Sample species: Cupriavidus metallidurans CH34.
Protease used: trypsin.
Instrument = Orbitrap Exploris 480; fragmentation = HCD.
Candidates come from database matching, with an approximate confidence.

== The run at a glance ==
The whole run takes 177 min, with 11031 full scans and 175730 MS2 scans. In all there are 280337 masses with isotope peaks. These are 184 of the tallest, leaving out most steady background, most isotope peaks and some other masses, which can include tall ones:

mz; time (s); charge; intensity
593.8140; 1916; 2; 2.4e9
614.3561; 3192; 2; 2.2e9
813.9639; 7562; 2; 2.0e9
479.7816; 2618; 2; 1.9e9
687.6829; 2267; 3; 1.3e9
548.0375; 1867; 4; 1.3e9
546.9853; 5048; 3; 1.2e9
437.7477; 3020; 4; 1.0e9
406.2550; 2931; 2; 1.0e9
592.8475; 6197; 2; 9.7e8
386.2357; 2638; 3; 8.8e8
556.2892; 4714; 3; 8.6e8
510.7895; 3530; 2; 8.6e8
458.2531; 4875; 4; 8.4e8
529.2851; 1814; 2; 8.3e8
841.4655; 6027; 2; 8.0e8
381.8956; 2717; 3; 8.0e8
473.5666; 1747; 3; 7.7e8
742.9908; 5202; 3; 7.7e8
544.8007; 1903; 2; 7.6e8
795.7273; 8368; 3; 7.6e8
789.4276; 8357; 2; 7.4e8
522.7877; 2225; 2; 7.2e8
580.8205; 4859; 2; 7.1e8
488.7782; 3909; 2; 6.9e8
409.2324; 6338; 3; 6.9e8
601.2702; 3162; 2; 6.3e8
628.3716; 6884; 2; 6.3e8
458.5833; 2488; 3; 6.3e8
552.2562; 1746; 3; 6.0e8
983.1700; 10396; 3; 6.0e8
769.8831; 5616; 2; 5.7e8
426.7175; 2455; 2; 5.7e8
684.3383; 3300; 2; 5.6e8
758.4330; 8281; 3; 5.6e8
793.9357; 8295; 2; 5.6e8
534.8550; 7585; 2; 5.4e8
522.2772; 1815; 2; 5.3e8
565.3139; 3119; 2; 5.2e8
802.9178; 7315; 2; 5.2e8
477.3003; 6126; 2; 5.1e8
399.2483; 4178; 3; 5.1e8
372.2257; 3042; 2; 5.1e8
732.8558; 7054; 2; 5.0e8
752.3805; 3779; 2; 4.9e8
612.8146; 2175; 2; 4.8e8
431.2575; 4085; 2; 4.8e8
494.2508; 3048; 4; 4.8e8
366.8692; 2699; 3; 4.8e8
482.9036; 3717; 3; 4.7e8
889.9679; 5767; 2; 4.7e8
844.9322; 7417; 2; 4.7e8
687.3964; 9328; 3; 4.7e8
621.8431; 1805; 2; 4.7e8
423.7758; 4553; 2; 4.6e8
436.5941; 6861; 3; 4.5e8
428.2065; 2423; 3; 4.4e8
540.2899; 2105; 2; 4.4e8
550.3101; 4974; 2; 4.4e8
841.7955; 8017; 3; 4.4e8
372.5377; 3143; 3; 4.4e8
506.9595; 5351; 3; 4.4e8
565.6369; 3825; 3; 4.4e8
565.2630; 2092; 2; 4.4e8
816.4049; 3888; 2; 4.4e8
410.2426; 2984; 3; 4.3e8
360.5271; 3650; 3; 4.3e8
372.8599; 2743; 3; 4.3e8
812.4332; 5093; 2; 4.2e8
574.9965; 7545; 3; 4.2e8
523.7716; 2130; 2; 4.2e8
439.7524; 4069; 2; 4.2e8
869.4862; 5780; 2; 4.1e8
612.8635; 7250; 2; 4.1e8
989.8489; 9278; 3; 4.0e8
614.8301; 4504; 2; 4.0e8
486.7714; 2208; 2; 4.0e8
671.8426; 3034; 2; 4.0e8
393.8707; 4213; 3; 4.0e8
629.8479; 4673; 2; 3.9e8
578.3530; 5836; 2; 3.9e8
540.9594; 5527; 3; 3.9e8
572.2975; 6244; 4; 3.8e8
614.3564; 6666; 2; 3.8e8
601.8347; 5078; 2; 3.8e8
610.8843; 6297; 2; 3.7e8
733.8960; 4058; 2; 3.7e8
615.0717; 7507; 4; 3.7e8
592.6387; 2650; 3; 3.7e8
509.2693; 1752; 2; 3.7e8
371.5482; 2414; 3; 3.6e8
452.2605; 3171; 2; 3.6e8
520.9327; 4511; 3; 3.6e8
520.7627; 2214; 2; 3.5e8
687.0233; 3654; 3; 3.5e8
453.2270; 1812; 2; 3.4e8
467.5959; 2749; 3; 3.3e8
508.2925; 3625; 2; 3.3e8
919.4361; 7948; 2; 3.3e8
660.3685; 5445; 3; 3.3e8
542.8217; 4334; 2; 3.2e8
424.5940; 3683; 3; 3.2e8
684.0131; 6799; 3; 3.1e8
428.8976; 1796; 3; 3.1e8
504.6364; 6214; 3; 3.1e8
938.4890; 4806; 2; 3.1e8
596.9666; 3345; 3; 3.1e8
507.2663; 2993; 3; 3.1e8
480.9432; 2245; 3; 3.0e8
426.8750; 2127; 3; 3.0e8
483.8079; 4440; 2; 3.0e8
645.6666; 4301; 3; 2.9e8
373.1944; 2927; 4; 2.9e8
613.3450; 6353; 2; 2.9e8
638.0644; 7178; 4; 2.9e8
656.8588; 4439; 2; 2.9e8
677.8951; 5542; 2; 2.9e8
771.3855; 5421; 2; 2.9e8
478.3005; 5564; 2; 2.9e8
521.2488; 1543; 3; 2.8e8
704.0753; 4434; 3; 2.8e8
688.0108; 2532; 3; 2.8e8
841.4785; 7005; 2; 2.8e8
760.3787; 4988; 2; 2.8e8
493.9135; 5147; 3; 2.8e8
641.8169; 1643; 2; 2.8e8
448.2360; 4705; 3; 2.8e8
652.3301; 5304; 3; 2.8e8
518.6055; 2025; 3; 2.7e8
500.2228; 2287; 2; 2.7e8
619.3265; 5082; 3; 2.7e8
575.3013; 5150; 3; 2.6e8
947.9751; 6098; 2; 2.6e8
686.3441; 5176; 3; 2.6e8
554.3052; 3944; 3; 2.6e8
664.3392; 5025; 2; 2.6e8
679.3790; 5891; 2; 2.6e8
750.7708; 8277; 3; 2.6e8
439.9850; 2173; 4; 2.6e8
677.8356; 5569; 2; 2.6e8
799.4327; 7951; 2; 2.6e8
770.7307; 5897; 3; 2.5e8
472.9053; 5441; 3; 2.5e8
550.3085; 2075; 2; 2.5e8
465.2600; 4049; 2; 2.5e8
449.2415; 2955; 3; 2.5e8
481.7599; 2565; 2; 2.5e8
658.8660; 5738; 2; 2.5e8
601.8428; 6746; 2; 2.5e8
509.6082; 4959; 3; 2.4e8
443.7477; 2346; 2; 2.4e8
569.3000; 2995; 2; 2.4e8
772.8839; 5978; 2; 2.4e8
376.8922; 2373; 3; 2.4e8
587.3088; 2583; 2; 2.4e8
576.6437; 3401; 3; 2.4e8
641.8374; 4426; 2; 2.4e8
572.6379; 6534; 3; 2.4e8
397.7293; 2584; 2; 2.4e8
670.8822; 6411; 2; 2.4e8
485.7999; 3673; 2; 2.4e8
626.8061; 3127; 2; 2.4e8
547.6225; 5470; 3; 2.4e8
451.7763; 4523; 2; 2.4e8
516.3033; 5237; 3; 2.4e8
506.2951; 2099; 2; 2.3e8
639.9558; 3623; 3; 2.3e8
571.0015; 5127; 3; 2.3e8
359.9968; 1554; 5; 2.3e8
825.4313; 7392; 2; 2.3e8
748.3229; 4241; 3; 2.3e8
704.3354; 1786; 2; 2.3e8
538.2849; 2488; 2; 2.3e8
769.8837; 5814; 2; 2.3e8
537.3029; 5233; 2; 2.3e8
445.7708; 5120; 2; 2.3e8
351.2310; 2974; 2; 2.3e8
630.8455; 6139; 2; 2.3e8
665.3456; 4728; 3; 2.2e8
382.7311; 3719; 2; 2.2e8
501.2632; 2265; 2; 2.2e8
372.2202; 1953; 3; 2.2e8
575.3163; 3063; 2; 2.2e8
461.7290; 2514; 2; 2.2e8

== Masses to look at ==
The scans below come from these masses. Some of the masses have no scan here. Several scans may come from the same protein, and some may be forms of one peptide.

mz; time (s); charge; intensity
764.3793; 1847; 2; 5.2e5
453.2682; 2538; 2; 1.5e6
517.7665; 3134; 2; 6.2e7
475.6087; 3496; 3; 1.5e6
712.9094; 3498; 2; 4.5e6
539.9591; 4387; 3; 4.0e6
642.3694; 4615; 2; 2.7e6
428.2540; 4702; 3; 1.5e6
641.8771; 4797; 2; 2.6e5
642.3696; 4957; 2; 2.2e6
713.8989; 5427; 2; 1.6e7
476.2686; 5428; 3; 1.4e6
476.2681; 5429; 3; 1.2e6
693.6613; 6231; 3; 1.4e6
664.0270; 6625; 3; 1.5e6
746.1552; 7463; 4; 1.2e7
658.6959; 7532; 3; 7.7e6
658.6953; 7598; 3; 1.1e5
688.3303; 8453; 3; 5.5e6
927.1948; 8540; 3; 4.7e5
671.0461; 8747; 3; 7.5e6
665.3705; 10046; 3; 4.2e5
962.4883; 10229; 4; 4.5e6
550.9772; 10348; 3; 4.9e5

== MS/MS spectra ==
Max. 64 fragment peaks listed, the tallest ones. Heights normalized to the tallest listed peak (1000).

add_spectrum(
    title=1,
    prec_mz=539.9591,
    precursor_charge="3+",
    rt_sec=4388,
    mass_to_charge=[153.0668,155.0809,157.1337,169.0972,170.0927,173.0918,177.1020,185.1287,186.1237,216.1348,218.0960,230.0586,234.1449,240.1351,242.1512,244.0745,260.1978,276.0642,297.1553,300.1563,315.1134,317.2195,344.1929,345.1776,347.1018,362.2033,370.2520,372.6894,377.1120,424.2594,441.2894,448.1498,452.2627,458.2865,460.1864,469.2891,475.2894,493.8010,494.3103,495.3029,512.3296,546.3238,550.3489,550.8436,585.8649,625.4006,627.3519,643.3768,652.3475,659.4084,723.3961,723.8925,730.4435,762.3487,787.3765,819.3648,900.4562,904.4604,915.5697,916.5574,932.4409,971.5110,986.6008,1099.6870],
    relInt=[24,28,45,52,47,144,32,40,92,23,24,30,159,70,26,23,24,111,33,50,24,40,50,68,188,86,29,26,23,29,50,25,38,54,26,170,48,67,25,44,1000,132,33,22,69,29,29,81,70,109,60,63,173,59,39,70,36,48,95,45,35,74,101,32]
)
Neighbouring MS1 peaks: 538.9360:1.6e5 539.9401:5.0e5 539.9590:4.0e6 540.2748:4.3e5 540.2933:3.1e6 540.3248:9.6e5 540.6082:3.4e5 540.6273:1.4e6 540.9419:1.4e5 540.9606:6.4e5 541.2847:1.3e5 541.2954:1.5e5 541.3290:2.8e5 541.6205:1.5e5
Interpretation: ATC[+57.0215]DALAK[+57.0215]ALAIQSK
Certainty: good, 90%
Ions assigned: b2-H2O 155.0809; b2 173.0918; y2-H2O 216.1348; y2 234.1449; int DAL 300.1563; b3-H2O 315.1134; y3-H2O 344.1929; y3-NH3 345.1776; int C[+57.0215]DA 347.1018; y3 362.2033; int TC[+57.0215]D 377.1120; b4 448.1498; y8(2+) 458.2865; int C[+57.0215]DAL 460.1864; y4 475.2894; y9(2+) 493.8010; y5 546.3238; y10(2+) 550.3489; y11(2+) 585.8649; y12(2+) 643.3768; y6 659.4084; y13(2+) 723.3961; y13(2+) 13C 723.8925; y7 730.4435; y8 915.5697; y9 986.6008; y10 1099.6870

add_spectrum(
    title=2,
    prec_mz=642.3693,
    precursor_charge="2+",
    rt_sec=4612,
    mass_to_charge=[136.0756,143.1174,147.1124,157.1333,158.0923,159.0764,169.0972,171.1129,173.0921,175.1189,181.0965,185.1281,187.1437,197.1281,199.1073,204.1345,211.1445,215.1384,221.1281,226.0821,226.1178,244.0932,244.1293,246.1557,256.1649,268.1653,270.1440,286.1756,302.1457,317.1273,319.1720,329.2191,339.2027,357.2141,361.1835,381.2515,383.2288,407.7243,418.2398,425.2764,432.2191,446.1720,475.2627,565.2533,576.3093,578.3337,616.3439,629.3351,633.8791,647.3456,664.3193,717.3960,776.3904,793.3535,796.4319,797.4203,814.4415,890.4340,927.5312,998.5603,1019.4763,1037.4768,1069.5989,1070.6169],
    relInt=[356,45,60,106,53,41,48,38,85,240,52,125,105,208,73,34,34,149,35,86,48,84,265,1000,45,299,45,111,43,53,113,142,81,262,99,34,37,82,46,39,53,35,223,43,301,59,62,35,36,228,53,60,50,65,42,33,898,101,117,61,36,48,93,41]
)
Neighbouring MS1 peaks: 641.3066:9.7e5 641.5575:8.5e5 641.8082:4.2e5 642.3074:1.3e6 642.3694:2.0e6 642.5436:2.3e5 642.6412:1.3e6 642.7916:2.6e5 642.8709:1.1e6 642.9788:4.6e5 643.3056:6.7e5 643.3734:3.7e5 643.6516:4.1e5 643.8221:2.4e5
Interpretation: LTAALPTAIAN[+0.9840]AR
Certainty: firm, 99%
Ions assigned: int AL-CO 157.1333; y1-NH3 158.0923; int PT-CO 171.1129; int TA 173.0921; y1 175.1189; int PT-H2O 181.0965; int AL 185.1281; a2 187.1437; b2-H2O 197.1281; int PT 199.1073; int LP 211.1445; b2 215.1384; int TAA-H2O 226.1178; int TAA 244.1293; y2 246.1557; int AAL 256.1649; b3-H2O 268.1653; int PTA 270.1440; b3 286.1756; a4 329.2191; b4-H2O 339.2027; b4 357.2141; y3 361.1835; int ALPT 383.2288; y8(2+) 407.7243; y4 432.2191; y6 616.3439; y7 717.3960; y8-H2O 796.4319; y8-NH3 797.4203; y8 814.4415; y9 927.5312; y10 998.5603; y11 1069.5989

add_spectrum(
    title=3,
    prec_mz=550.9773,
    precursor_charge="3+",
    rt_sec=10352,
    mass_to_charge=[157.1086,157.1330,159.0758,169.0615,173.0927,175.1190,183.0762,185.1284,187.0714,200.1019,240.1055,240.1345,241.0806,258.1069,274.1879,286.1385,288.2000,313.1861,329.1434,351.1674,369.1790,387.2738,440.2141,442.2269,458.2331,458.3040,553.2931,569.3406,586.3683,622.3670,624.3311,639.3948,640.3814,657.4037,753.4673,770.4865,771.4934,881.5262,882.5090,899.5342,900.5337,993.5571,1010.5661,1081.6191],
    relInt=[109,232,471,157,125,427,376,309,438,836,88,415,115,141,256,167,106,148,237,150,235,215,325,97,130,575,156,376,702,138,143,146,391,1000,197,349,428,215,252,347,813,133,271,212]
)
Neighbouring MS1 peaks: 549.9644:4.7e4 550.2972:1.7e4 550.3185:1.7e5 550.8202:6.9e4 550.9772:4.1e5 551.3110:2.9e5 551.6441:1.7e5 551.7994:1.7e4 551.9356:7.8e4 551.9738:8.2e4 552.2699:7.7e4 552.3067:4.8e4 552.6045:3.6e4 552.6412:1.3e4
Interpretation: DAVT[-18.0106]ALAQELAQAIVR
Certainty: good, 85%
Ions assigned: y1-H2O 157.1086; int AL-CO 157.1330; a2 159.0758; b2-H2O 169.0615; y1 175.1190; int AL 185.1284; b2 187.0714; int AQ 200.1019; int QE 258.1069; y2 274.1879; b3 286.1385; int LAQ 313.1861; int AQE 329.1434; b4-H2O 351.1674; b4 369.1790; y3 387.2738; b5 440.2141; int LAQE 442.2269; y4 458.3040; b6 553.2931; y5-NH3 569.3406; y5 586.3683; b7 624.3311; y6-NH3 640.3814; y6 657.4037; y7-NH3 753.4673; y7 770.4865; y8-H2O 881.5262; y8-NH3 882.5090; y8 899.5342; y9-NH3 1010.5661; y10-NH3 1081.6191

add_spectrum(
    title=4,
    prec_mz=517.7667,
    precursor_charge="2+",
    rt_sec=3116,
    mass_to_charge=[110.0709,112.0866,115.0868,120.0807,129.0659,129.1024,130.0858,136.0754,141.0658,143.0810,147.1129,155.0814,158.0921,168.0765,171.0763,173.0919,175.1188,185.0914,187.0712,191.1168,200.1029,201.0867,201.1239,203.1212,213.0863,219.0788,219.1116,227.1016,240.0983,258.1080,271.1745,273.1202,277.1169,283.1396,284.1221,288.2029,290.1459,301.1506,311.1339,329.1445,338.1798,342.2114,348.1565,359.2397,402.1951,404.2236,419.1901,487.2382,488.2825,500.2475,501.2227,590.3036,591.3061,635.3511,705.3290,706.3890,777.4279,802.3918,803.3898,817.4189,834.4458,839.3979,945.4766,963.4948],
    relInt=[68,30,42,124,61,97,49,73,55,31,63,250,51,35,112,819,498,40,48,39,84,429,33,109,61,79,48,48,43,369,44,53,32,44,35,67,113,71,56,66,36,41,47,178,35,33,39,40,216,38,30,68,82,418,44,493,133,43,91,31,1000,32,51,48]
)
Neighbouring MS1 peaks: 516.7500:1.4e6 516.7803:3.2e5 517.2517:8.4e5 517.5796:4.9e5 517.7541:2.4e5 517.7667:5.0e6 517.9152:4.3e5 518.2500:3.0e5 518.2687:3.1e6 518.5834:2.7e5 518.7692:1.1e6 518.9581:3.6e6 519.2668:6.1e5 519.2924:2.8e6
Interpretation: AEGAAFEALR
Certainty: firm, 99%
Ions assigned: R-NH3 immonium 112.0866; int AA-CO 115.0868; F immonium 120.0807; int GA 129.0659; int AA 143.0810; y1-NH3 158.0921; a2 173.0919; y1 175.1188; int EG 187.0712; int AF-CO 191.1168; int GAA 200.1029; b2 201.0867; int AF 219.1116; b3-H2O 240.0983; b3 258.1080; y2-NH3 271.1745; int FE 277.1169; y2 288.2029; a4 301.1506; b4-H2O 311.1339; b4 329.1445; y3-NH3 342.2114; int AFE 348.1565; y3 359.2397; int AAFE 419.1901; y4 488.2825; y5 635.3511; y6 706.3890; y7 777.4279; y8-NH3 817.4189; y8 834.4458; y9-H2O 945.4766; y9 963.4948

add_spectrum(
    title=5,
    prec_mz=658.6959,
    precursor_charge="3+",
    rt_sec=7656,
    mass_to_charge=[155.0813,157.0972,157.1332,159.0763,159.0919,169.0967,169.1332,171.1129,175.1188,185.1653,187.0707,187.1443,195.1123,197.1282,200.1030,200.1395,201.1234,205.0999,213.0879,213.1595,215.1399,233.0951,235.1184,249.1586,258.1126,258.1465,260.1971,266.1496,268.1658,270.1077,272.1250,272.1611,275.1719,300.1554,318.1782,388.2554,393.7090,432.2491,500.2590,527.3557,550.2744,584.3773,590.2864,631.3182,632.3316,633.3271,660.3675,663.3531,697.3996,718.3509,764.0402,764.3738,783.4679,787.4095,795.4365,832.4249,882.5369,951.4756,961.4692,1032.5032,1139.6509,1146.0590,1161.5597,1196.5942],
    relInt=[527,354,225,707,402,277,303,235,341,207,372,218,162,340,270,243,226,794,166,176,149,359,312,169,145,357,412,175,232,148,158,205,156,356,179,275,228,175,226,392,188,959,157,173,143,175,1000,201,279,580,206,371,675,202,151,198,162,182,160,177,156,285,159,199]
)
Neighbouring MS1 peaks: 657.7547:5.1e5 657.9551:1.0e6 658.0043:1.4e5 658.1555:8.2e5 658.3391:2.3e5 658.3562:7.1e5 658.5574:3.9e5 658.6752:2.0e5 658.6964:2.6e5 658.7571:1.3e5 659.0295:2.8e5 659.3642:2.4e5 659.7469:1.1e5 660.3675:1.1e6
Interpretation: TMLGFIATDAAVAQPVLQK
Certainty: firm, 99%
Ions assigned: a2 205.0999; b2 233.0951; y2-NH3 258.1465; y2 275.1719; y3 388.2554; b5 550.2744; y5 584.3773; b6 663.3531; y7 783.4679; y8 882.5369; y11 1139.6509

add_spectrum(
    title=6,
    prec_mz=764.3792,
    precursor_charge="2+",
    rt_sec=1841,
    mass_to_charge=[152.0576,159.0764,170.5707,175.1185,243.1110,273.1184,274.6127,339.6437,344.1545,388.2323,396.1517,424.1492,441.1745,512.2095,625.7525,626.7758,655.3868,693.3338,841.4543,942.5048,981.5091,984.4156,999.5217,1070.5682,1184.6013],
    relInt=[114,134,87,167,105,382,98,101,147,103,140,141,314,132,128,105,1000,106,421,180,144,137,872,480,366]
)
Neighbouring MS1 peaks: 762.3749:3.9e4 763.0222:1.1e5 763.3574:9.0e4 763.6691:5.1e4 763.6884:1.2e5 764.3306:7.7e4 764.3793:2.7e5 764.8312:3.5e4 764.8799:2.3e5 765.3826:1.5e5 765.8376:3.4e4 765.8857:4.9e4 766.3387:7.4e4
Interpretation: TGNANAGTGEPGLAAAR
Certainty: firm, 99%
Ions assigned: b2 159.0764; y1 175.1185; int GNA 243.1110; b3 273.1184; b4 344.1545; y4 388.2323; b5-NH3 441.1745; b6-NH3 512.2095; y7 655.3868; y9 841.4543; y10 942.5048; y11-H2O 981.5091; y11 999.5217; y12 1070.5682; y13 1184.6013

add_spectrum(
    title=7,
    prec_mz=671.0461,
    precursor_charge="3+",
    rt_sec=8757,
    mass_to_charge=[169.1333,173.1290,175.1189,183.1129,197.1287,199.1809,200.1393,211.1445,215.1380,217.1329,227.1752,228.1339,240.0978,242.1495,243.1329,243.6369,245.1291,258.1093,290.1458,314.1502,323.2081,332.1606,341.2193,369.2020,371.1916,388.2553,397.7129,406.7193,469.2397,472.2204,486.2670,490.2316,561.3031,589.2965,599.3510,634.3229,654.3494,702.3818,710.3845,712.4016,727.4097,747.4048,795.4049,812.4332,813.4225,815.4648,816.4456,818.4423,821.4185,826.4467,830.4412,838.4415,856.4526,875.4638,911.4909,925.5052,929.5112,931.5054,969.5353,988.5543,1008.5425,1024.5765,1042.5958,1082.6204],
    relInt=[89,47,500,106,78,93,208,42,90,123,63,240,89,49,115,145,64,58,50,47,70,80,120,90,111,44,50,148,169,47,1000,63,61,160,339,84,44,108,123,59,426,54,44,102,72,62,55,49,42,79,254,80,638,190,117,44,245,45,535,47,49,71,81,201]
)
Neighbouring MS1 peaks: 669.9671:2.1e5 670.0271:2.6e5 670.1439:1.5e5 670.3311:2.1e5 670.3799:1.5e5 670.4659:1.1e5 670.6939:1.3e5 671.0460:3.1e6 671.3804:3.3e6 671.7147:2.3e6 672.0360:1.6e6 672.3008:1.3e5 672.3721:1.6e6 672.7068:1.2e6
Interpretation: QVLPFSTGVILEQLPVDR
Certainty: firm, 99%
Ions assigned: int PV-CO 169.1333; y1 175.1189; int PV 197.1287; int IL-CO 199.1809; a2 200.1393; int LP 211.1445; int LE-CO 215.1380; int PF-CO 217.1329; int IL 227.1752; b2 228.1339; int EQ-H2O 240.0978; int QL 242.1495; int LE 243.1329; y4(2+) 243.6369; int PF 245.1291; int EQ 258.1093; y2 290.1458; int PFS-H2O 314.1502; b3-H2O 323.2081; int PFS 332.1606; b3 341.2193; int LEQ 371.1916; y4-NH3 469.2397; y4 486.2670; int PFSTG 490.2316; int PFSTGV 589.2965; y5 599.3510; y6-NH3 710.3845; y6 727.4097; b8-H2O 812.4332; b8 830.4412; y7-H2O 838.4415; y7 856.4526; b9-H2O 911.4909; b9 929.5112; y8 969.5353; b10-H2O 1024.5765; b10 1042.5958; y9 1082.6204
Looks chimeric with: AKAEQALNVTLGAIMDAVAK [z=3] - y4 388.2553; y6 634.3229; b7 712.4016; y7 747.4048; y8 818.4423; b8 826.4467; y9 875.4638; b9 925.5052; y10 988.5543

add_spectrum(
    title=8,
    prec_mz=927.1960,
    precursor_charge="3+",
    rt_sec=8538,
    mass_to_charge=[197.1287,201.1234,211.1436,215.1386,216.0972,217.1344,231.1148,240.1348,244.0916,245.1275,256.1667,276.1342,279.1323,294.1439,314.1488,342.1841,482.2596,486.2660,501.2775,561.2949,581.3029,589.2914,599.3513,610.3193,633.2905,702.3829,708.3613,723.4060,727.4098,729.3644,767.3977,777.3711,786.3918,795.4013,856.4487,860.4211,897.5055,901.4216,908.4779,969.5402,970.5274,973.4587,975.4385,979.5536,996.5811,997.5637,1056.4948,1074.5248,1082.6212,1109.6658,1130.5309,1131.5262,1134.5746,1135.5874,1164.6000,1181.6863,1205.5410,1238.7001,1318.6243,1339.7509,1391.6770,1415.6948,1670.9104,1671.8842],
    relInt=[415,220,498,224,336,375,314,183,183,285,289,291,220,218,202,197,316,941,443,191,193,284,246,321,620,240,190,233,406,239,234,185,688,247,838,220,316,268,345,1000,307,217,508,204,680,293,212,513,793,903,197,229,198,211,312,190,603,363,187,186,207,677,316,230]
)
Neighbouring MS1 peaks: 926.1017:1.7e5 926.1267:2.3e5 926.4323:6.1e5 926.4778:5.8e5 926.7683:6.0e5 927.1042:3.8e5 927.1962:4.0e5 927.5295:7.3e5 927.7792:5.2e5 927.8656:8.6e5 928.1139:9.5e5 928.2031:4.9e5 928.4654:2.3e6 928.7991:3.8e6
Relative to scan 7, this peptide measures about 768.45 Da heavier. The peaks in common include scan 7's y4, y5, y6, y7, y8 and y9. Moved by the same mass: that scan's b2 to 996.5811 (b9 here), b3 to 1109.6658 (b10 here).
Interpretation: ALAIQSK[+57.0215]QVLPFSTGVILEQLPVDR
Certainty: fair, 70%
Ions assigned: b3 256.1667; y4 486.2660; y5 599.3513; y6 727.4098; y7 856.4487; b8 897.5055; y8 969.5402; b9-NH3 979.5536; b9 996.5811; y18-NH3(2+) 997.5637; y9 1082.6212; b10 1109.6658; y10 1181.6863; y11 1238.7001; y12 1339.7509; y15 1670.9104

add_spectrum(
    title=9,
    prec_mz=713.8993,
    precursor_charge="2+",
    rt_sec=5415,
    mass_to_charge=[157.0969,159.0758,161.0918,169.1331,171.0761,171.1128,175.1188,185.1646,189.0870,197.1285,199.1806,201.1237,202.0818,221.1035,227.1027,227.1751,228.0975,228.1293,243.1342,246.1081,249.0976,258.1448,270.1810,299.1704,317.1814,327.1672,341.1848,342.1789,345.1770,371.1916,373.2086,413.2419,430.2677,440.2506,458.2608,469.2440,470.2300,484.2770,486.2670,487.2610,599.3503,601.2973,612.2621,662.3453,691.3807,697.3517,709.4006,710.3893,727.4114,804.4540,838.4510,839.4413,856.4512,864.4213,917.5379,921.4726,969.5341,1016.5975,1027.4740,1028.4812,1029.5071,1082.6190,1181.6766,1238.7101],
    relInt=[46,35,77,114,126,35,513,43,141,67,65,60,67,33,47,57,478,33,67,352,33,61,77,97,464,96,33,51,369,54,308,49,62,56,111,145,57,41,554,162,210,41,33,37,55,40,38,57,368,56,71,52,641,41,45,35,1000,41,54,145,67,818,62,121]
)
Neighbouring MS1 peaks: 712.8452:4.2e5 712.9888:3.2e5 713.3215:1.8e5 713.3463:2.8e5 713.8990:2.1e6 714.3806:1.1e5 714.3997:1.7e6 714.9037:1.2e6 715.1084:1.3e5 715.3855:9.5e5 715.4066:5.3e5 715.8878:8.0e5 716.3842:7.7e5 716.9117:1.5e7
Compared with scan 7, this peptide measures about 584.33 Da lighter. Shared peaks include scan 7's y1, y4, y5, y6, y7, y8 and y9. Shifted by that mass: scan 7's b8 to 246.1081 (b3 here), b9 to 345.1770 (b4 here), b10 to 458.2608 (b5 here).
Interpretation: STGVILEQLPVDR
Certainty: firm, 99%
Ions assigned: int GV 157.0969; int TG 159.0758; a2 161.0918; int PV-CO 169.1331; b2-H2O 171.0761; y1 175.1188; b2 189.0870; int PV 197.1285; int IL-CO 199.1806; int IL 227.1751; b3-H2O 228.0975; int LE 243.1342; b3 246.1081; int TGV 258.1448; int GVI 270.1810; a4 317.1814; b4-H2O 327.1672; b4 345.1770; int LEQ 371.1916; a5 430.2677; b5-H2O 440.2506; b5 458.2608; y4-NH3 469.2440; int ILEQ 484.2770; y4 486.2670; y5 599.3503; y6-H2O 709.4006; y6-NH3 710.3893; y6 727.4114; y7 856.4512; y8 969.5341; y9 1082.6190; y10 1181.6766; y11 1238.7101

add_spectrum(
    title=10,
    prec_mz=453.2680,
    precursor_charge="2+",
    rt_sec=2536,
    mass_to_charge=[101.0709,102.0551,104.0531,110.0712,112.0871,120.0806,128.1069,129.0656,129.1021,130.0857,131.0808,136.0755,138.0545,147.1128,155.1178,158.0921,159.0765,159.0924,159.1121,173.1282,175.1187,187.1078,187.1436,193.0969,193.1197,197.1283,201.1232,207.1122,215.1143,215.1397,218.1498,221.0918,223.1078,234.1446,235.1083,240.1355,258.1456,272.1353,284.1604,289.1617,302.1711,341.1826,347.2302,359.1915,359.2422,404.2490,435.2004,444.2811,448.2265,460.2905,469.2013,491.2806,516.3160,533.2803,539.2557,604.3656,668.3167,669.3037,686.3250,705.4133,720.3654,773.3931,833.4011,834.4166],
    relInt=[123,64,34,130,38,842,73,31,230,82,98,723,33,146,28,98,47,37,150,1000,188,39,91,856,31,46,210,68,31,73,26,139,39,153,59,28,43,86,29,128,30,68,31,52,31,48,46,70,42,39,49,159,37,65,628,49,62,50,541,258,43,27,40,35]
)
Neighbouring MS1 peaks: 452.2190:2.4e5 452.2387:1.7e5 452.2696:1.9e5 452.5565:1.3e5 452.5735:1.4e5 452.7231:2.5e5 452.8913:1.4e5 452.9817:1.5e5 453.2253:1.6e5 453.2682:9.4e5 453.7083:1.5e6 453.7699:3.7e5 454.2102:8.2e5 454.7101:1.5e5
Interpretation: TVTLSGISK
Certainty: firm, 99%
Ions assigned: y1-H2O 129.1021; y1-NH3 130.0857; y1 147.1128; a2 173.1282; b2 201.1232; y2 234.1446; int LSG-H2O 240.1355; int LSG 258.1456; b3-H2O 284.1604; b3 302.1711; y3 347.2302; int TLSG 359.1915; y4 404.2490; y5 491.2806; y6 604.3656; y7 705.4133

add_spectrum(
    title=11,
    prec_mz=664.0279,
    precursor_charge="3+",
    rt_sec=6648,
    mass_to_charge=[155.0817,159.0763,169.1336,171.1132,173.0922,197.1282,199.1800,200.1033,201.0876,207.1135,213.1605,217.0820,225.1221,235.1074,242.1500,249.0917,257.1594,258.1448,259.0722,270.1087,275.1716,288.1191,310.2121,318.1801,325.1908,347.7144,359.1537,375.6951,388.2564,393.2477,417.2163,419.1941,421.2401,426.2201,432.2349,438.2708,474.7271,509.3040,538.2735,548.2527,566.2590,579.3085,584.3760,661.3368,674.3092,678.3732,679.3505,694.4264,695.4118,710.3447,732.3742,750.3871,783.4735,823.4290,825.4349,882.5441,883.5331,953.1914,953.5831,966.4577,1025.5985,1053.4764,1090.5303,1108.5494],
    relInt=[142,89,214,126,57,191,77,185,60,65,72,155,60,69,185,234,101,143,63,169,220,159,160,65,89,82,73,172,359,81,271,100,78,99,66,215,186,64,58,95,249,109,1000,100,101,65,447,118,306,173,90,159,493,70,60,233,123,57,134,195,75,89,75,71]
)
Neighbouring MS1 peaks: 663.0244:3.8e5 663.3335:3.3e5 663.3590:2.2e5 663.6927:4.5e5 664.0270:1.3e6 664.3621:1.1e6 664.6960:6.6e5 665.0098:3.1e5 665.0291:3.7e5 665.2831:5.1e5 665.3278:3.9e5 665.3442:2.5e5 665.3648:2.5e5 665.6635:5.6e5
Compared with scan 5, the neutral mass is about 16.00 Da heavier. The peaks in common include scan 5's y2, y3, y5, y7 and y8. Shifted by that mass: that scan's b2 to 249.0917, b5 to 566.2590, b6 to 679.3505.
Interpretation: TM[+15.9949]LGFIATDAAVAQPVLQK
Certainty: firm, 99%
Ions assigned: int AT-H2O 155.0817; int PV-CO 169.1336; int LG 171.1132; int AT 173.0922; int PV 197.1282; int AQ 200.1033; int VL 213.1605; int TD 217.0820; int LQ 242.1500; b2 249.0917; y2-H2O 257.1594; y2-NH3 258.1448; int ATD-H2O 270.1087; y2 275.1716; int ATD 288.1191; int PVL 310.2121; int LGF 318.1801; y3 388.2564; b4 419.1941; int QPVL 438.2708; a5 538.2735; b5-H2O 548.2527; b5 566.2590; y5 584.3760; b6-H2O 661.3368; b6 679.3505; y6-NH3 695.4118; b7-H2O 732.3742; b7 750.3871; y7 783.4735; y8 882.5441; y9 953.5831; b9 966.4577; b11-H2O 1090.5303; b11 1108.5494

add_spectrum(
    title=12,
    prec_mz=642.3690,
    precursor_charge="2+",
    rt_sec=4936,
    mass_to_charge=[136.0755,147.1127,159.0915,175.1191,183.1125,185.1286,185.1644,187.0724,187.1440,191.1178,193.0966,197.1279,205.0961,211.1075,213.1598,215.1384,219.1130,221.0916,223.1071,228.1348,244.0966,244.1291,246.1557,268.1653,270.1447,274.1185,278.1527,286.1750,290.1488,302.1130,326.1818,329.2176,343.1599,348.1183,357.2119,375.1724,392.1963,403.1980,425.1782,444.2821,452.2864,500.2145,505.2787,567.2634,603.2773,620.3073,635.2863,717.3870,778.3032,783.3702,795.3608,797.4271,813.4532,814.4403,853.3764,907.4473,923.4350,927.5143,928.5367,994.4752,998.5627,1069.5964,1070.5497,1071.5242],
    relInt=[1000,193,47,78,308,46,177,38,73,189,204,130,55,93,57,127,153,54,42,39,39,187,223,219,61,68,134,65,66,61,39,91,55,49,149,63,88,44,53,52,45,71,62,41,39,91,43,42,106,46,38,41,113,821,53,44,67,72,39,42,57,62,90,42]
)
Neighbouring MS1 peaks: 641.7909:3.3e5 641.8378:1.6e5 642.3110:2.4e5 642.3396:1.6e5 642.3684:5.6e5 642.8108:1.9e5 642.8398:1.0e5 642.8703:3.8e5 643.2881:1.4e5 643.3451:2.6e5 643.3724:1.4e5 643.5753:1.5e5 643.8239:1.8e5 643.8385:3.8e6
Same precursor as scan 2, but 5 min later. Shared peaks include that scan's b4, y1, y2, y7, y8, y9, y10 and y11.
Interpretation: LTAALPTAIAN[+0.9840]AR
Certainty: good, 95%
Ions assigned: y1 175.1191; a2 187.1440; b2-H2O 197.1279; b2 215.1384; int TAA 244.1291; y2 246.1557; b3-H2O 268.1653; int PTA 270.1447; b3 286.1750; a4 329.2176; b4 357.2119; b5-H2O 452.2864; y7 717.3870; y8 814.4403; y9 927.5143; y10 998.5627; y11 1069.5964

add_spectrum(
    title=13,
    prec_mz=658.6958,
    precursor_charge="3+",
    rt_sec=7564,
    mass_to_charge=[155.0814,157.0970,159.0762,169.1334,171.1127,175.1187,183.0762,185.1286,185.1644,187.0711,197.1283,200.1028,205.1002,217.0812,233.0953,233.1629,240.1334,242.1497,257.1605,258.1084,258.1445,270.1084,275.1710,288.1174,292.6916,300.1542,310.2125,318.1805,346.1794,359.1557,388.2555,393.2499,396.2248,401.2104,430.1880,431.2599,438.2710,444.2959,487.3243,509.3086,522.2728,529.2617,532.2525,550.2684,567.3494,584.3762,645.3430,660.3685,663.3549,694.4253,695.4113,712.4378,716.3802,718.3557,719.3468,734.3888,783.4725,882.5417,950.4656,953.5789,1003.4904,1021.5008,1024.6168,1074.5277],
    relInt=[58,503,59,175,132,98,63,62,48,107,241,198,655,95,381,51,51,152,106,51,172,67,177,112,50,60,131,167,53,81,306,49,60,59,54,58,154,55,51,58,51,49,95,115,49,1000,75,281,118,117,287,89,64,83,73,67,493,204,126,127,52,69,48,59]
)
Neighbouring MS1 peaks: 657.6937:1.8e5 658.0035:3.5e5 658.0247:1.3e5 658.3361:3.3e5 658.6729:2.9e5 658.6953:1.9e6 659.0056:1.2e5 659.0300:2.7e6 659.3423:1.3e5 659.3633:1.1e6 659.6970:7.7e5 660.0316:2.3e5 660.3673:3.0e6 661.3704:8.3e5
Same precursor as scan 5, but 2 min earlier. Shared peaks include scan 5's b2, b5, b6, y2, y3, y5, y7 and y8.
Interpretation: TMLGFIATDAAVAQPVLQK
Certainty: firm, 99%
Ions assigned: int DA-CO 159.0762; int PV-CO 169.1334; int LG 171.1127; int IA 185.1286; int DA 187.0711; int PV 197.1283; int AQ 200.1028; a2 205.1002; int TD 217.0812; b2 233.0953; int LQ 242.1497; y2-H2O 257.1605; int DAA 258.1084; y2-NH3 258.1445; int ATD-H2O 270.1084; y2 275.1710; int ATD 288.1174; y5(2+) 292.6916; int PVL 310.2125; int LGF 318.1805; b3 346.1794; int ATDA 359.1557; y3 388.2555; int VAQP 396.2248; int QPVL 438.2710; y4 487.3243; a5 522.2728; b5 550.2684; y5-NH3 567.3494; y5 584.3762; b6-H2O 645.3430; b6 663.3549; y6-NH3 695.4113; y6 712.4378; b7-H2O 716.3802; b7 734.3888; y7 783.4725; y8 882.5417; b9 950.4656; y9 953.5789; b10-H2O 1003.4904; b10 1021.5008; y10 1024.6168; b11-H2O 1074.5277

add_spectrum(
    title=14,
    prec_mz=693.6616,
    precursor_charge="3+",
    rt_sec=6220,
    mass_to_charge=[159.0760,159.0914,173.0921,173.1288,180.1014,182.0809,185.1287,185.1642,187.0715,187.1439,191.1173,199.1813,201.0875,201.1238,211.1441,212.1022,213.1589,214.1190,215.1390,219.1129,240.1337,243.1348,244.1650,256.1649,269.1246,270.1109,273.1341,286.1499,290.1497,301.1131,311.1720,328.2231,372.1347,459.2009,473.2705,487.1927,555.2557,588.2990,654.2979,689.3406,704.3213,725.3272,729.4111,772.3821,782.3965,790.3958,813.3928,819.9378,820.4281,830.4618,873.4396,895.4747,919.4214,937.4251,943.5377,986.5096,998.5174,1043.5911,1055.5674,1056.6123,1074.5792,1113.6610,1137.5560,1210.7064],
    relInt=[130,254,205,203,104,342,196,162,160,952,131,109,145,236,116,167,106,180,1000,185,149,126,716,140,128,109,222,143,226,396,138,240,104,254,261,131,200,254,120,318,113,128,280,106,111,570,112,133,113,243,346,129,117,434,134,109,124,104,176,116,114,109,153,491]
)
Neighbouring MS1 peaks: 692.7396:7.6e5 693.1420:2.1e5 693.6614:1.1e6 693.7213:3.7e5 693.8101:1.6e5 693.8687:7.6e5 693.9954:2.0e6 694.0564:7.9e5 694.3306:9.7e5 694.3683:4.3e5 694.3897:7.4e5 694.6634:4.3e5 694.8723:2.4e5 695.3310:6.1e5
Interpretation: ADNWLAAAESIM[+15.9949]TTDTQPK
Certainty: firm, 99%
Ions assigned: a2 159.0760; W immonium 159.0914; b2 187.0715; int AAA 214.1190; y2 244.1650; int LAA 256.1649; b3 301.1131; a4 459.2009; y4 473.2705; b4 487.1927; y5 588.2990; b6-NH3 654.2979; y6 689.3406; b7-NH3 725.3272; y7-H2O 772.3821; y7 790.3958; b8 813.3928; y8-H2O 919.4214; y8 937.4251; y9-CH4SO 986.5096; y10 1137.5560

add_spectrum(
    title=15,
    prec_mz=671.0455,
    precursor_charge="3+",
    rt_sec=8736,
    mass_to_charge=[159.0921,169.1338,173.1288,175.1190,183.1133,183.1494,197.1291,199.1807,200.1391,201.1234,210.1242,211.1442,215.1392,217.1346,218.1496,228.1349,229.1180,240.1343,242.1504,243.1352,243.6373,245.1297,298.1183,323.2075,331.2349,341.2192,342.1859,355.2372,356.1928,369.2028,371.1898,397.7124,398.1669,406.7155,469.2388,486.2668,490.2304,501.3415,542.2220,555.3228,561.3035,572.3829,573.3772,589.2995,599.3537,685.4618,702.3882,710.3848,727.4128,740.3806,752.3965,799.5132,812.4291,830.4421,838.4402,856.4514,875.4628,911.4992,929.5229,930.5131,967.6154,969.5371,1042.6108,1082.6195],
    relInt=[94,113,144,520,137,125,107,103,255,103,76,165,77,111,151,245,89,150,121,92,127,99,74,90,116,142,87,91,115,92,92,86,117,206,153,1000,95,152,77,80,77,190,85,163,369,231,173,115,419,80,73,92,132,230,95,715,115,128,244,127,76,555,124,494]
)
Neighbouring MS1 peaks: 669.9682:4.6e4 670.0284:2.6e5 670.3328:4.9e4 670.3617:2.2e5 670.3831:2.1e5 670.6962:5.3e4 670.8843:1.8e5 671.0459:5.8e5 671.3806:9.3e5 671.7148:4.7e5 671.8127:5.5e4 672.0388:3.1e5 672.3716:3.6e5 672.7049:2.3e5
The same precursor as scan 7 and at about the same time. Recurring here: scan 7's y1, y4, y4(2+), y5, y6, y7, y8 and y9.
Interpretation: QVLPFSTGVILEQLPVDR
Certainty: firm, 99%
Ions assigned: int PV-CO 169.1338; y1 175.1190; int LP-CO 183.1494; int PV 197.1291; a2 200.1391; b2-H2O 210.1242; int LP 211.1442; int LE-CO 215.1392; int PF-CO 217.1346; b2 228.1349; int QL 242.1504; int LE 243.1352; y4(2+) 243.6373; int PF 245.1297; b3-H2O 323.2075; b3 341.2192; y4-NH3 469.2388; y4 486.2668; int PFSTG 490.2304; int PFSTGV 589.2995; y5 599.3537; y6-NH3 710.3848; y6 727.4128; b8-H2O 812.4291; b8 830.4421; y7-H2O 838.4402; y7 856.4514; b9-H2O 911.4992; b9 929.5229; y8 969.5371; b10 1042.6108; y9 1082.6195

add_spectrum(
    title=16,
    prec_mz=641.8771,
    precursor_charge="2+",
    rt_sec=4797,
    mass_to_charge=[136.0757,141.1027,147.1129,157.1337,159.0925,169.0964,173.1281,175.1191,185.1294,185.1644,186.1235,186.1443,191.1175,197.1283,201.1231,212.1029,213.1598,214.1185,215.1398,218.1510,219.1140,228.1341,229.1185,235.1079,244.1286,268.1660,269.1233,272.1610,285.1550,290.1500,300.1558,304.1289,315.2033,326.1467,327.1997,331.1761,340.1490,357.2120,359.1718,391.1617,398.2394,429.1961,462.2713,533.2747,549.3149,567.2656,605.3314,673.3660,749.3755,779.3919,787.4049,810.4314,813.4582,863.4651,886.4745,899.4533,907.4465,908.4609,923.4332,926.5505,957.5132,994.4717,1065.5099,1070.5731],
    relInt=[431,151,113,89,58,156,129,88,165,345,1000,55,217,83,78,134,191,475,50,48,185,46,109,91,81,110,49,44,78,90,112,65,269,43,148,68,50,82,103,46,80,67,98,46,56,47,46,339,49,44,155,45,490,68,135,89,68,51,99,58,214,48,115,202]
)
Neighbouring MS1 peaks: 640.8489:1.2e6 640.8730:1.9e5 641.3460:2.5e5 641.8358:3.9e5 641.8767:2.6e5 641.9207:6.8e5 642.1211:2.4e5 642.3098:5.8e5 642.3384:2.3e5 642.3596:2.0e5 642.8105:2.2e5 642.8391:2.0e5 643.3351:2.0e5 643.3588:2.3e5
Compared with scan 12, this peptide measures about 0.98 Da lighter. Recurring here: scan 12's b2, b4 and y1. Moved by the same mass: that scan's y8 to 813.4582, y9 to 926.5505.
Interpretation: LTAALPTAIANAR
Certainty: fair, 80%
Ions assigned: y1 175.1191; b2-H2O 197.1283; b2 215.1398; b3-H2O 268.1660; b4 357.2120; y8 813.4582; y9 926.5505
Looks chimeric with: AFAAGADISMMAK [z=2] - y1 147.1129; y2 218.1510; b2 219.1140; b3 290.1500; y5 567.2656; y9 923.4332; y10 994.4717; y11 1065.5099

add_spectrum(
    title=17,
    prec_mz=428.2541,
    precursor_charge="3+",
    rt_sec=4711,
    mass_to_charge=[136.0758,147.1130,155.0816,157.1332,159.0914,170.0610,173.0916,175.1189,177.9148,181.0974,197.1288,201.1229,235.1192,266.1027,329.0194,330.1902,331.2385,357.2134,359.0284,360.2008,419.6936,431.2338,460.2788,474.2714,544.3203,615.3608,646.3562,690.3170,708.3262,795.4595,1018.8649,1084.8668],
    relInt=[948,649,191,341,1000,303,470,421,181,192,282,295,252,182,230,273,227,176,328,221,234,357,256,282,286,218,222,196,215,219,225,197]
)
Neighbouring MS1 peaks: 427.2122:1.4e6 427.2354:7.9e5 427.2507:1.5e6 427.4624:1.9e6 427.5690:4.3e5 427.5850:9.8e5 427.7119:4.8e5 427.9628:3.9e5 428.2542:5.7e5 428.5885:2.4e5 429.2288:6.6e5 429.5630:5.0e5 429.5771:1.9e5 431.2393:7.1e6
Against scan 2, this peptide measures about 0.98 Da lighter. Recurring here: that scan's b4 and y1. Moved by the same mass: scan 2's y3 to 360.2008, y4 to 431.2338, y6 to 615.3608.
Interpretation: LTAALPTAIANAR
Certainty: firm, 98%
Ions assigned: y1 175.1189; b2-H2O 197.1288; b4 357.2134; y3 360.2008; y4 431.2338; y5 544.3203; y6 615.3608; y8-H2O 795.4595

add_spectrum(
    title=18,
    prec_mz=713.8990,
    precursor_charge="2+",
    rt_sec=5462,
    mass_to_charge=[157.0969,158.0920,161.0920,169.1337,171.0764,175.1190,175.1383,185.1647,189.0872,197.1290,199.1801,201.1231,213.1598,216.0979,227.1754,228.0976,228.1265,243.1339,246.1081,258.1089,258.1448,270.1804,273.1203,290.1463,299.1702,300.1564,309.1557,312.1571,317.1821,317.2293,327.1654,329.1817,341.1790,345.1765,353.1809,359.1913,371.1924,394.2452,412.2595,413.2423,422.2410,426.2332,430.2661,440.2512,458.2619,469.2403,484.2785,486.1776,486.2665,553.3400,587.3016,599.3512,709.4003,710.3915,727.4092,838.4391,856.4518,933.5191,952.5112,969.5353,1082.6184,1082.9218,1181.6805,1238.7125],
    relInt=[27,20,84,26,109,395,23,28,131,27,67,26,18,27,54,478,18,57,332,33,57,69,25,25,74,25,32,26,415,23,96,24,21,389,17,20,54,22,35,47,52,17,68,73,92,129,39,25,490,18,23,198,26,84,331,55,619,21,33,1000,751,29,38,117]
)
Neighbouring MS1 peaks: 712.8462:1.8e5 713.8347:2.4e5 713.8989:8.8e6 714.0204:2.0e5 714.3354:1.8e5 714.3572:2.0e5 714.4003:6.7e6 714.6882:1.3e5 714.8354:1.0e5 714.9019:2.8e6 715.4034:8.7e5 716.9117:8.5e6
Same precursor as scan 9. Recurring here: scan 9's y4, y5, y6, y7, y8, y9, y10 and y11.
Interpretation: STGVILEQLPVDR
Certainty: firm, 99%
Ions assigned: int GV 157.0969; y1-NH3 158.0920; a2 161.0920; int PV-CO 169.1337; b2-H2O 171.0764; y1 175.1190; int VI-CO 185.1647; b2 189.0872; int PV 197.1290; int IL-CO 199.1801; int VI 213.1598; int IL 227.1754; b3-H2O 228.0976; int LE 243.1339; b3 246.1081; int EQ 258.1089; int TGV 258.1448; int GVI 270.1804; y2-NH3 273.1203; y2 290.1463; int PVD 312.1571; a4 317.1821; b4-H2O 327.1654; b4 345.1765; int LEQ-H2O 353.1809; int LEQ 371.1924; a5 430.2661; b5-H2O 440.2512; b5 458.2619; y4-NH3 469.2403; int ILEQ 484.2785; y4 486.2665; b6-H2O 553.3400; y5 599.3512; y6-H2O 709.4003; y6 727.4092; y7-H2O 838.4391; y7 856.4518; y8-NH3 952.5112; y8 969.5353; y9 1082.6184; y10 1181.6805; y11 1238.7125

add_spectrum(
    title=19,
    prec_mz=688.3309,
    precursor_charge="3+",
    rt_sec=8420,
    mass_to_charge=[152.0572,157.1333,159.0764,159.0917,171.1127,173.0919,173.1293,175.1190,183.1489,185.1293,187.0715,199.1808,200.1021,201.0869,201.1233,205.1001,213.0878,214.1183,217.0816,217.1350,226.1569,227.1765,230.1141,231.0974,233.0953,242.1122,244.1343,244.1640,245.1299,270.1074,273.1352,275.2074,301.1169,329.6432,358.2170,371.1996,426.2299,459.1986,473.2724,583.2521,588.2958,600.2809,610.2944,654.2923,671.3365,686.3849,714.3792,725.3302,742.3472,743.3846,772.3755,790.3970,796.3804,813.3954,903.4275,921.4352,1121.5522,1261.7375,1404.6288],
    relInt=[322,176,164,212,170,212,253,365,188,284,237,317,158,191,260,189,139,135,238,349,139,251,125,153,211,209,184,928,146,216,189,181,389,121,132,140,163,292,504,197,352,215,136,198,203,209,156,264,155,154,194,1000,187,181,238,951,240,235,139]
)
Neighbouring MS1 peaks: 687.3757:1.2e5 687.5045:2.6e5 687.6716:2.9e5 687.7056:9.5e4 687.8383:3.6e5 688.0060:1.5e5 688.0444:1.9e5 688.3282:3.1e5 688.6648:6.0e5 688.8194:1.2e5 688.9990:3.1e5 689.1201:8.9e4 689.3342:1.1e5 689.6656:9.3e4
Compared with scan 14, the neutral mass is about 15.99 Da lighter. Shared peaks include that scan's b2, b3, b8, y2, y4, y5 and y7. Shifted by that mass: scan 14's y8 to 921.4352, y10 to 1121.5522.
Interpretation: ADNWLAAAESIMTTDTQPK
Certainty: firm, 99%
Ions assigned: int LA-CO 157.1333; a2 159.0764; W immonium 159.0917; int AE-CO 173.0919; int SI-CO 173.1293; int LA 185.1293; b2 187.0715; int AE 201.0869; int SI 201.1233; int MT-CO 205.1001; int AAA 214.1183; int ES 217.0816; int IM-CO 217.1350; y2-H2O 226.1569; int TQ 230.1141; int MT 233.0953; y2 244.1640; int IM 245.1299; b3 301.1169; y4 473.2724; b5-NH3 583.2521; y5 588.2958; b5 600.2809; b6-NH3 654.2923; y6-H2O 671.3365; b7-NH3 725.3302; b7 742.3472; y7-H2O 772.3755; y7 790.3970; b8 813.3954; y8-H2O 903.4275; y8 921.4352; y10 1121.5522

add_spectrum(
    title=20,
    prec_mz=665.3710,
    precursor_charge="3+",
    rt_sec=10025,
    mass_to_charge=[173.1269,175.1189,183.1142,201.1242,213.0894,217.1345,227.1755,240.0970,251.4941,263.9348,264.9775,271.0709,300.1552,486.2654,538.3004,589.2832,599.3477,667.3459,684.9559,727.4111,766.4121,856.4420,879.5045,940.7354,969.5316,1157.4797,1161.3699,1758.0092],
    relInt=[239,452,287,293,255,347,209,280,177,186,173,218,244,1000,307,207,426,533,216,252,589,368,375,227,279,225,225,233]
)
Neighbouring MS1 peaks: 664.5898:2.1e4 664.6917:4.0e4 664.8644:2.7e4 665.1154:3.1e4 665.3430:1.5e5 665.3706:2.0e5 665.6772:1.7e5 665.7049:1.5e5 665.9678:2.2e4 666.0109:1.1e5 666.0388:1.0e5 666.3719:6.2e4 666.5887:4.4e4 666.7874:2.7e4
Compared with scan 15, this peptide measures about 17.02 Da lighter. Recurring here: that scan's y1, y4, y5, y6, y7 and y8.
Interpretation: [-17.0265]-QVLPFSTGVILEQLPVDR
Certainty: good, 90%
Ions assigned: y1 175.1189; a2 183.1142; y4 486.2654; y5 599.3477; y6 727.4111; y7 856.4420; y8 969.5316

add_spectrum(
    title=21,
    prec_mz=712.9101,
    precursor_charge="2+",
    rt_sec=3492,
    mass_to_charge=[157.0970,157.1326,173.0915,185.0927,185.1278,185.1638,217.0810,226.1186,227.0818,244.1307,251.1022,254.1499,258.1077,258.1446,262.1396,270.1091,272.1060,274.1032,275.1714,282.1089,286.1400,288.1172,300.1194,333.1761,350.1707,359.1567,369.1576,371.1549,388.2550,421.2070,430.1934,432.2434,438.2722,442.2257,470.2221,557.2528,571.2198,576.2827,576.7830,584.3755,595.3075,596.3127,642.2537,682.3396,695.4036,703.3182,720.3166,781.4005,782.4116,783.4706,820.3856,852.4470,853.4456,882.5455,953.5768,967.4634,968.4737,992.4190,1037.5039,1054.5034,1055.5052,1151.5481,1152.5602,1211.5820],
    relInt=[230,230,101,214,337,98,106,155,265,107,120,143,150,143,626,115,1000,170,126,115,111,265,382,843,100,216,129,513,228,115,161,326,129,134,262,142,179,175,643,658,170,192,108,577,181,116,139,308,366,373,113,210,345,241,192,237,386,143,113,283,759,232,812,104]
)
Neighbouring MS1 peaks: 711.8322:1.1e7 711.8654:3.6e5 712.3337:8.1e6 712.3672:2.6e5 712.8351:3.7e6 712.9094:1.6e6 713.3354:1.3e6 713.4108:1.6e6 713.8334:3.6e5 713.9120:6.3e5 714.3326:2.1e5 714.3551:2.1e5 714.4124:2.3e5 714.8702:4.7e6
Compared with scan 13, this peptide measures about 549.26 Da lighter. The peaks in common include scan 13's y2, y3, y5, y7, y8 and y9. Shifted by that mass: scan 13's b7 to 185.1278 (b2 here).
Interpretation: IATDAAVAQPVLQK
Certainty: firm, 99%
Ions assigned: a2 157.1326; b2 185.1278; y2-NH3 258.1446; y2 275.1714; y3 388.2550; y5 584.3755; y6-NH3 695.4036; y7 783.4706; y8 882.5455; y9 953.5768

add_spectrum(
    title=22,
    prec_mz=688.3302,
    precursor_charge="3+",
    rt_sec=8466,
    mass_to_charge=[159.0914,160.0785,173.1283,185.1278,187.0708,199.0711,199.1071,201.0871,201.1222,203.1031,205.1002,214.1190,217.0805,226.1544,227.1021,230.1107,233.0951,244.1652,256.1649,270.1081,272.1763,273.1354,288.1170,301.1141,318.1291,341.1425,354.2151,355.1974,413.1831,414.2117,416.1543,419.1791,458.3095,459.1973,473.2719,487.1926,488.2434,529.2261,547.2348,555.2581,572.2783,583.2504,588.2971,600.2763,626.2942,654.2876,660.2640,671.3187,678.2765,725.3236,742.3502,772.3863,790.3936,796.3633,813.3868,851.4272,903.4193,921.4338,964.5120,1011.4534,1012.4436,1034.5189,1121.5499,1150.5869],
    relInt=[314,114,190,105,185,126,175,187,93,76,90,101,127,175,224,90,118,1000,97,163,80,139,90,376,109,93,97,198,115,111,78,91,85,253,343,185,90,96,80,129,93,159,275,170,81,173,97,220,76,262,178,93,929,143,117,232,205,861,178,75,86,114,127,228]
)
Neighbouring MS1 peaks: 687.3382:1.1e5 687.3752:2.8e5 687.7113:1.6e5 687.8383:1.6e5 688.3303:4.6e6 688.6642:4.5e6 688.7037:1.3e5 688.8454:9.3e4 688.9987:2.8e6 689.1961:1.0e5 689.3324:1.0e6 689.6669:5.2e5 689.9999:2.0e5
The same precursor as scan 19. Shared peaks include scan 19's b7, b8, y2, y4, y5, y7, y8 and y10.
Interpretation: ADNWLAAAESIMTTDTQPK
Certainty: firm, 99%
Ions assigned: W immonium 159.0914; int SI-CO 173.1283; int LA 185.1278; b2 187.0708; int ES-H2O 199.0711; int AE 201.0871; int SI 201.1222; int TT 203.1031; int MT-CO 205.1002; int AAA 214.1190; int ES 217.0805; y2-H2O 226.1544; int MT 233.0951; y2 244.1652; int LAA 256.1649; int AES-H2O 270.1081; int AES 288.1170; b3 301.1141; int TTD 318.1291; y3-H2O 354.2151; y3-NH3 355.1974; int NWL 414.2117; int DNW 416.1543; int TTDT 419.1791; a4 459.1973; y4 473.2719; b4 487.1926; a5 572.2783; b5-NH3 583.2504; y5 588.2971; b5 600.2763; b6-NH3 654.2876; b6 671.3187; b7-NH3 725.3236; b7 742.3502; y7-H2O 772.3863; y7 790.3936; b8-NH3 796.3633; b8 813.3868; y8-H2O 903.4193; y8 921.4338; b10-H2O 1011.4534; b10-NH3 1012.4436; y9 1034.5189; y10 1121.5499

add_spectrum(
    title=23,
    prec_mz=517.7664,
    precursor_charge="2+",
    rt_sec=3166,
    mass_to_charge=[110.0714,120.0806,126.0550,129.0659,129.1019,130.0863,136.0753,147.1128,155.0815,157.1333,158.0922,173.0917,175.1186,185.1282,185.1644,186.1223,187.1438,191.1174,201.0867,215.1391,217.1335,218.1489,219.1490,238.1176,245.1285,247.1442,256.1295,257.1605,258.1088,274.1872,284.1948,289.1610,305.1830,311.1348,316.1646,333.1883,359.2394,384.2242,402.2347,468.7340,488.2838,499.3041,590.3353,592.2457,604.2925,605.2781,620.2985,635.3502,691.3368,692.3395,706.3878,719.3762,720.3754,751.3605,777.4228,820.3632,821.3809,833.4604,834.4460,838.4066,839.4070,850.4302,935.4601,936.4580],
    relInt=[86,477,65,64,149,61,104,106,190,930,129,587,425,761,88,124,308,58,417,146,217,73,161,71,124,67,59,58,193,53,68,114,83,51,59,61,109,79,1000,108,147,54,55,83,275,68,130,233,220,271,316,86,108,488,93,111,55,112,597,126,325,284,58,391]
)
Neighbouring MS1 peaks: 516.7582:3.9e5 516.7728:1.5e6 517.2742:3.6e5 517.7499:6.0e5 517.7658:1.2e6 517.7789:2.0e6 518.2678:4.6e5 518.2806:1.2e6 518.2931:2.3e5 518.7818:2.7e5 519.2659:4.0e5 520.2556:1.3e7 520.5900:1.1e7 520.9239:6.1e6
Same precursor as scan 4. Recurring here: scan 4's b3, y1, y3, y4, y5, y6, y7 and y8.
Interpretation: AEGAAFEALR
Certainty: firm, 99%
Ions assigned: F immonium 120.0806; y1-NH3 158.0922; a2 173.0917; y1 175.1186; b2 201.0867; b3 258.1088; b4-H2O 311.1348; y3 359.2394; y4 488.2838; y5 635.3502; y6 706.3878; y7 777.4228; y8 834.4460
Looks chimeric with: ALVFSDPSAK [z=2] - y1 147.1128; b2 185.1282; y2 218.1489; b3 284.1948; y3 305.1830; y4 402.2347; y6 604.2925; y7 751.3605; y8 850.4302

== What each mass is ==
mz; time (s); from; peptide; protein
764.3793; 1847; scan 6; TGNANAGTGEPGLAAAR; argJ
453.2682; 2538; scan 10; TVTLSGISK; argJ
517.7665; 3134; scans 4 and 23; AEGAAFEALR; argJ
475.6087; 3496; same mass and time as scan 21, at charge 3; IATDAAVAQPVLQK; argJ
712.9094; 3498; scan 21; IATDAAVAQPVLQK; argJ
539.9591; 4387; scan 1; ATC[+57.0215]DALAK[+57.0215]ALAIQSK; argJ
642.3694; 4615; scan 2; LTAALPTAIAN[+0.9840]AR; argJ
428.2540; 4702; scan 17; LTAALPTAIANAR; argJ
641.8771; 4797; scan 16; LTAALPTAIANAR (uncertain); argJ, if the peptide is right
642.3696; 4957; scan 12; LTAALPTAIAN[+0.9840]AR; argJ
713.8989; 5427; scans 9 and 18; STGVILEQLPVDR; argJ
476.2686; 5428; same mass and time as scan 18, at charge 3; STGVILEQLPVDR; argJ
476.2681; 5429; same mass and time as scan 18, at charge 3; STGVILEQLPVDR; argJ
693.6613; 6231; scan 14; ADNWLAAAESIM[+15.9949]TTDTQPK; argJ
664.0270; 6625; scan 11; TM[+15.9949]LGFIATDAAVAQPVLQK; argJ
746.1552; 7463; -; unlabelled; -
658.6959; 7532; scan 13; TMLGFIATDAAVAQPVLQK; argJ
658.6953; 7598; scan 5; TMLGFIATDAAVAQPVLQK; argJ
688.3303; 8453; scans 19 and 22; ADNWLAAAESIMTTDTQPK; argJ
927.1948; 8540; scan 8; ALAIQSK[+57.0215]QVLPFSTGVILEQLPVDR (uncertain); argJ, if the peptide is right
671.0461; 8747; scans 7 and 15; QVLPFSTGVILEQLPVDR; argJ
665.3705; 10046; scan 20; [-17.0265]-QVLPFSTGVILEQLPVDR; argJ
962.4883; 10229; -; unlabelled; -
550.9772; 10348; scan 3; DAVT[-18.0106]ALAQELAQAIVR; argJ

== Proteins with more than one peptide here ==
- Scans 1, 2, 3, 4, 5, 6, 7, 9, 10, 11, 12, 13, 14, 15, 17, 18, 19, 20, 21, 22 and 23: 11 peptides of Arginine biosynthesis bifunctional protein ArgJ (argJ, Q1LIN7). These scans cover residues 81-162, 174-182, 193-211 and 251-276 of its 408 residues. Scans 8 and 16 may belong here too.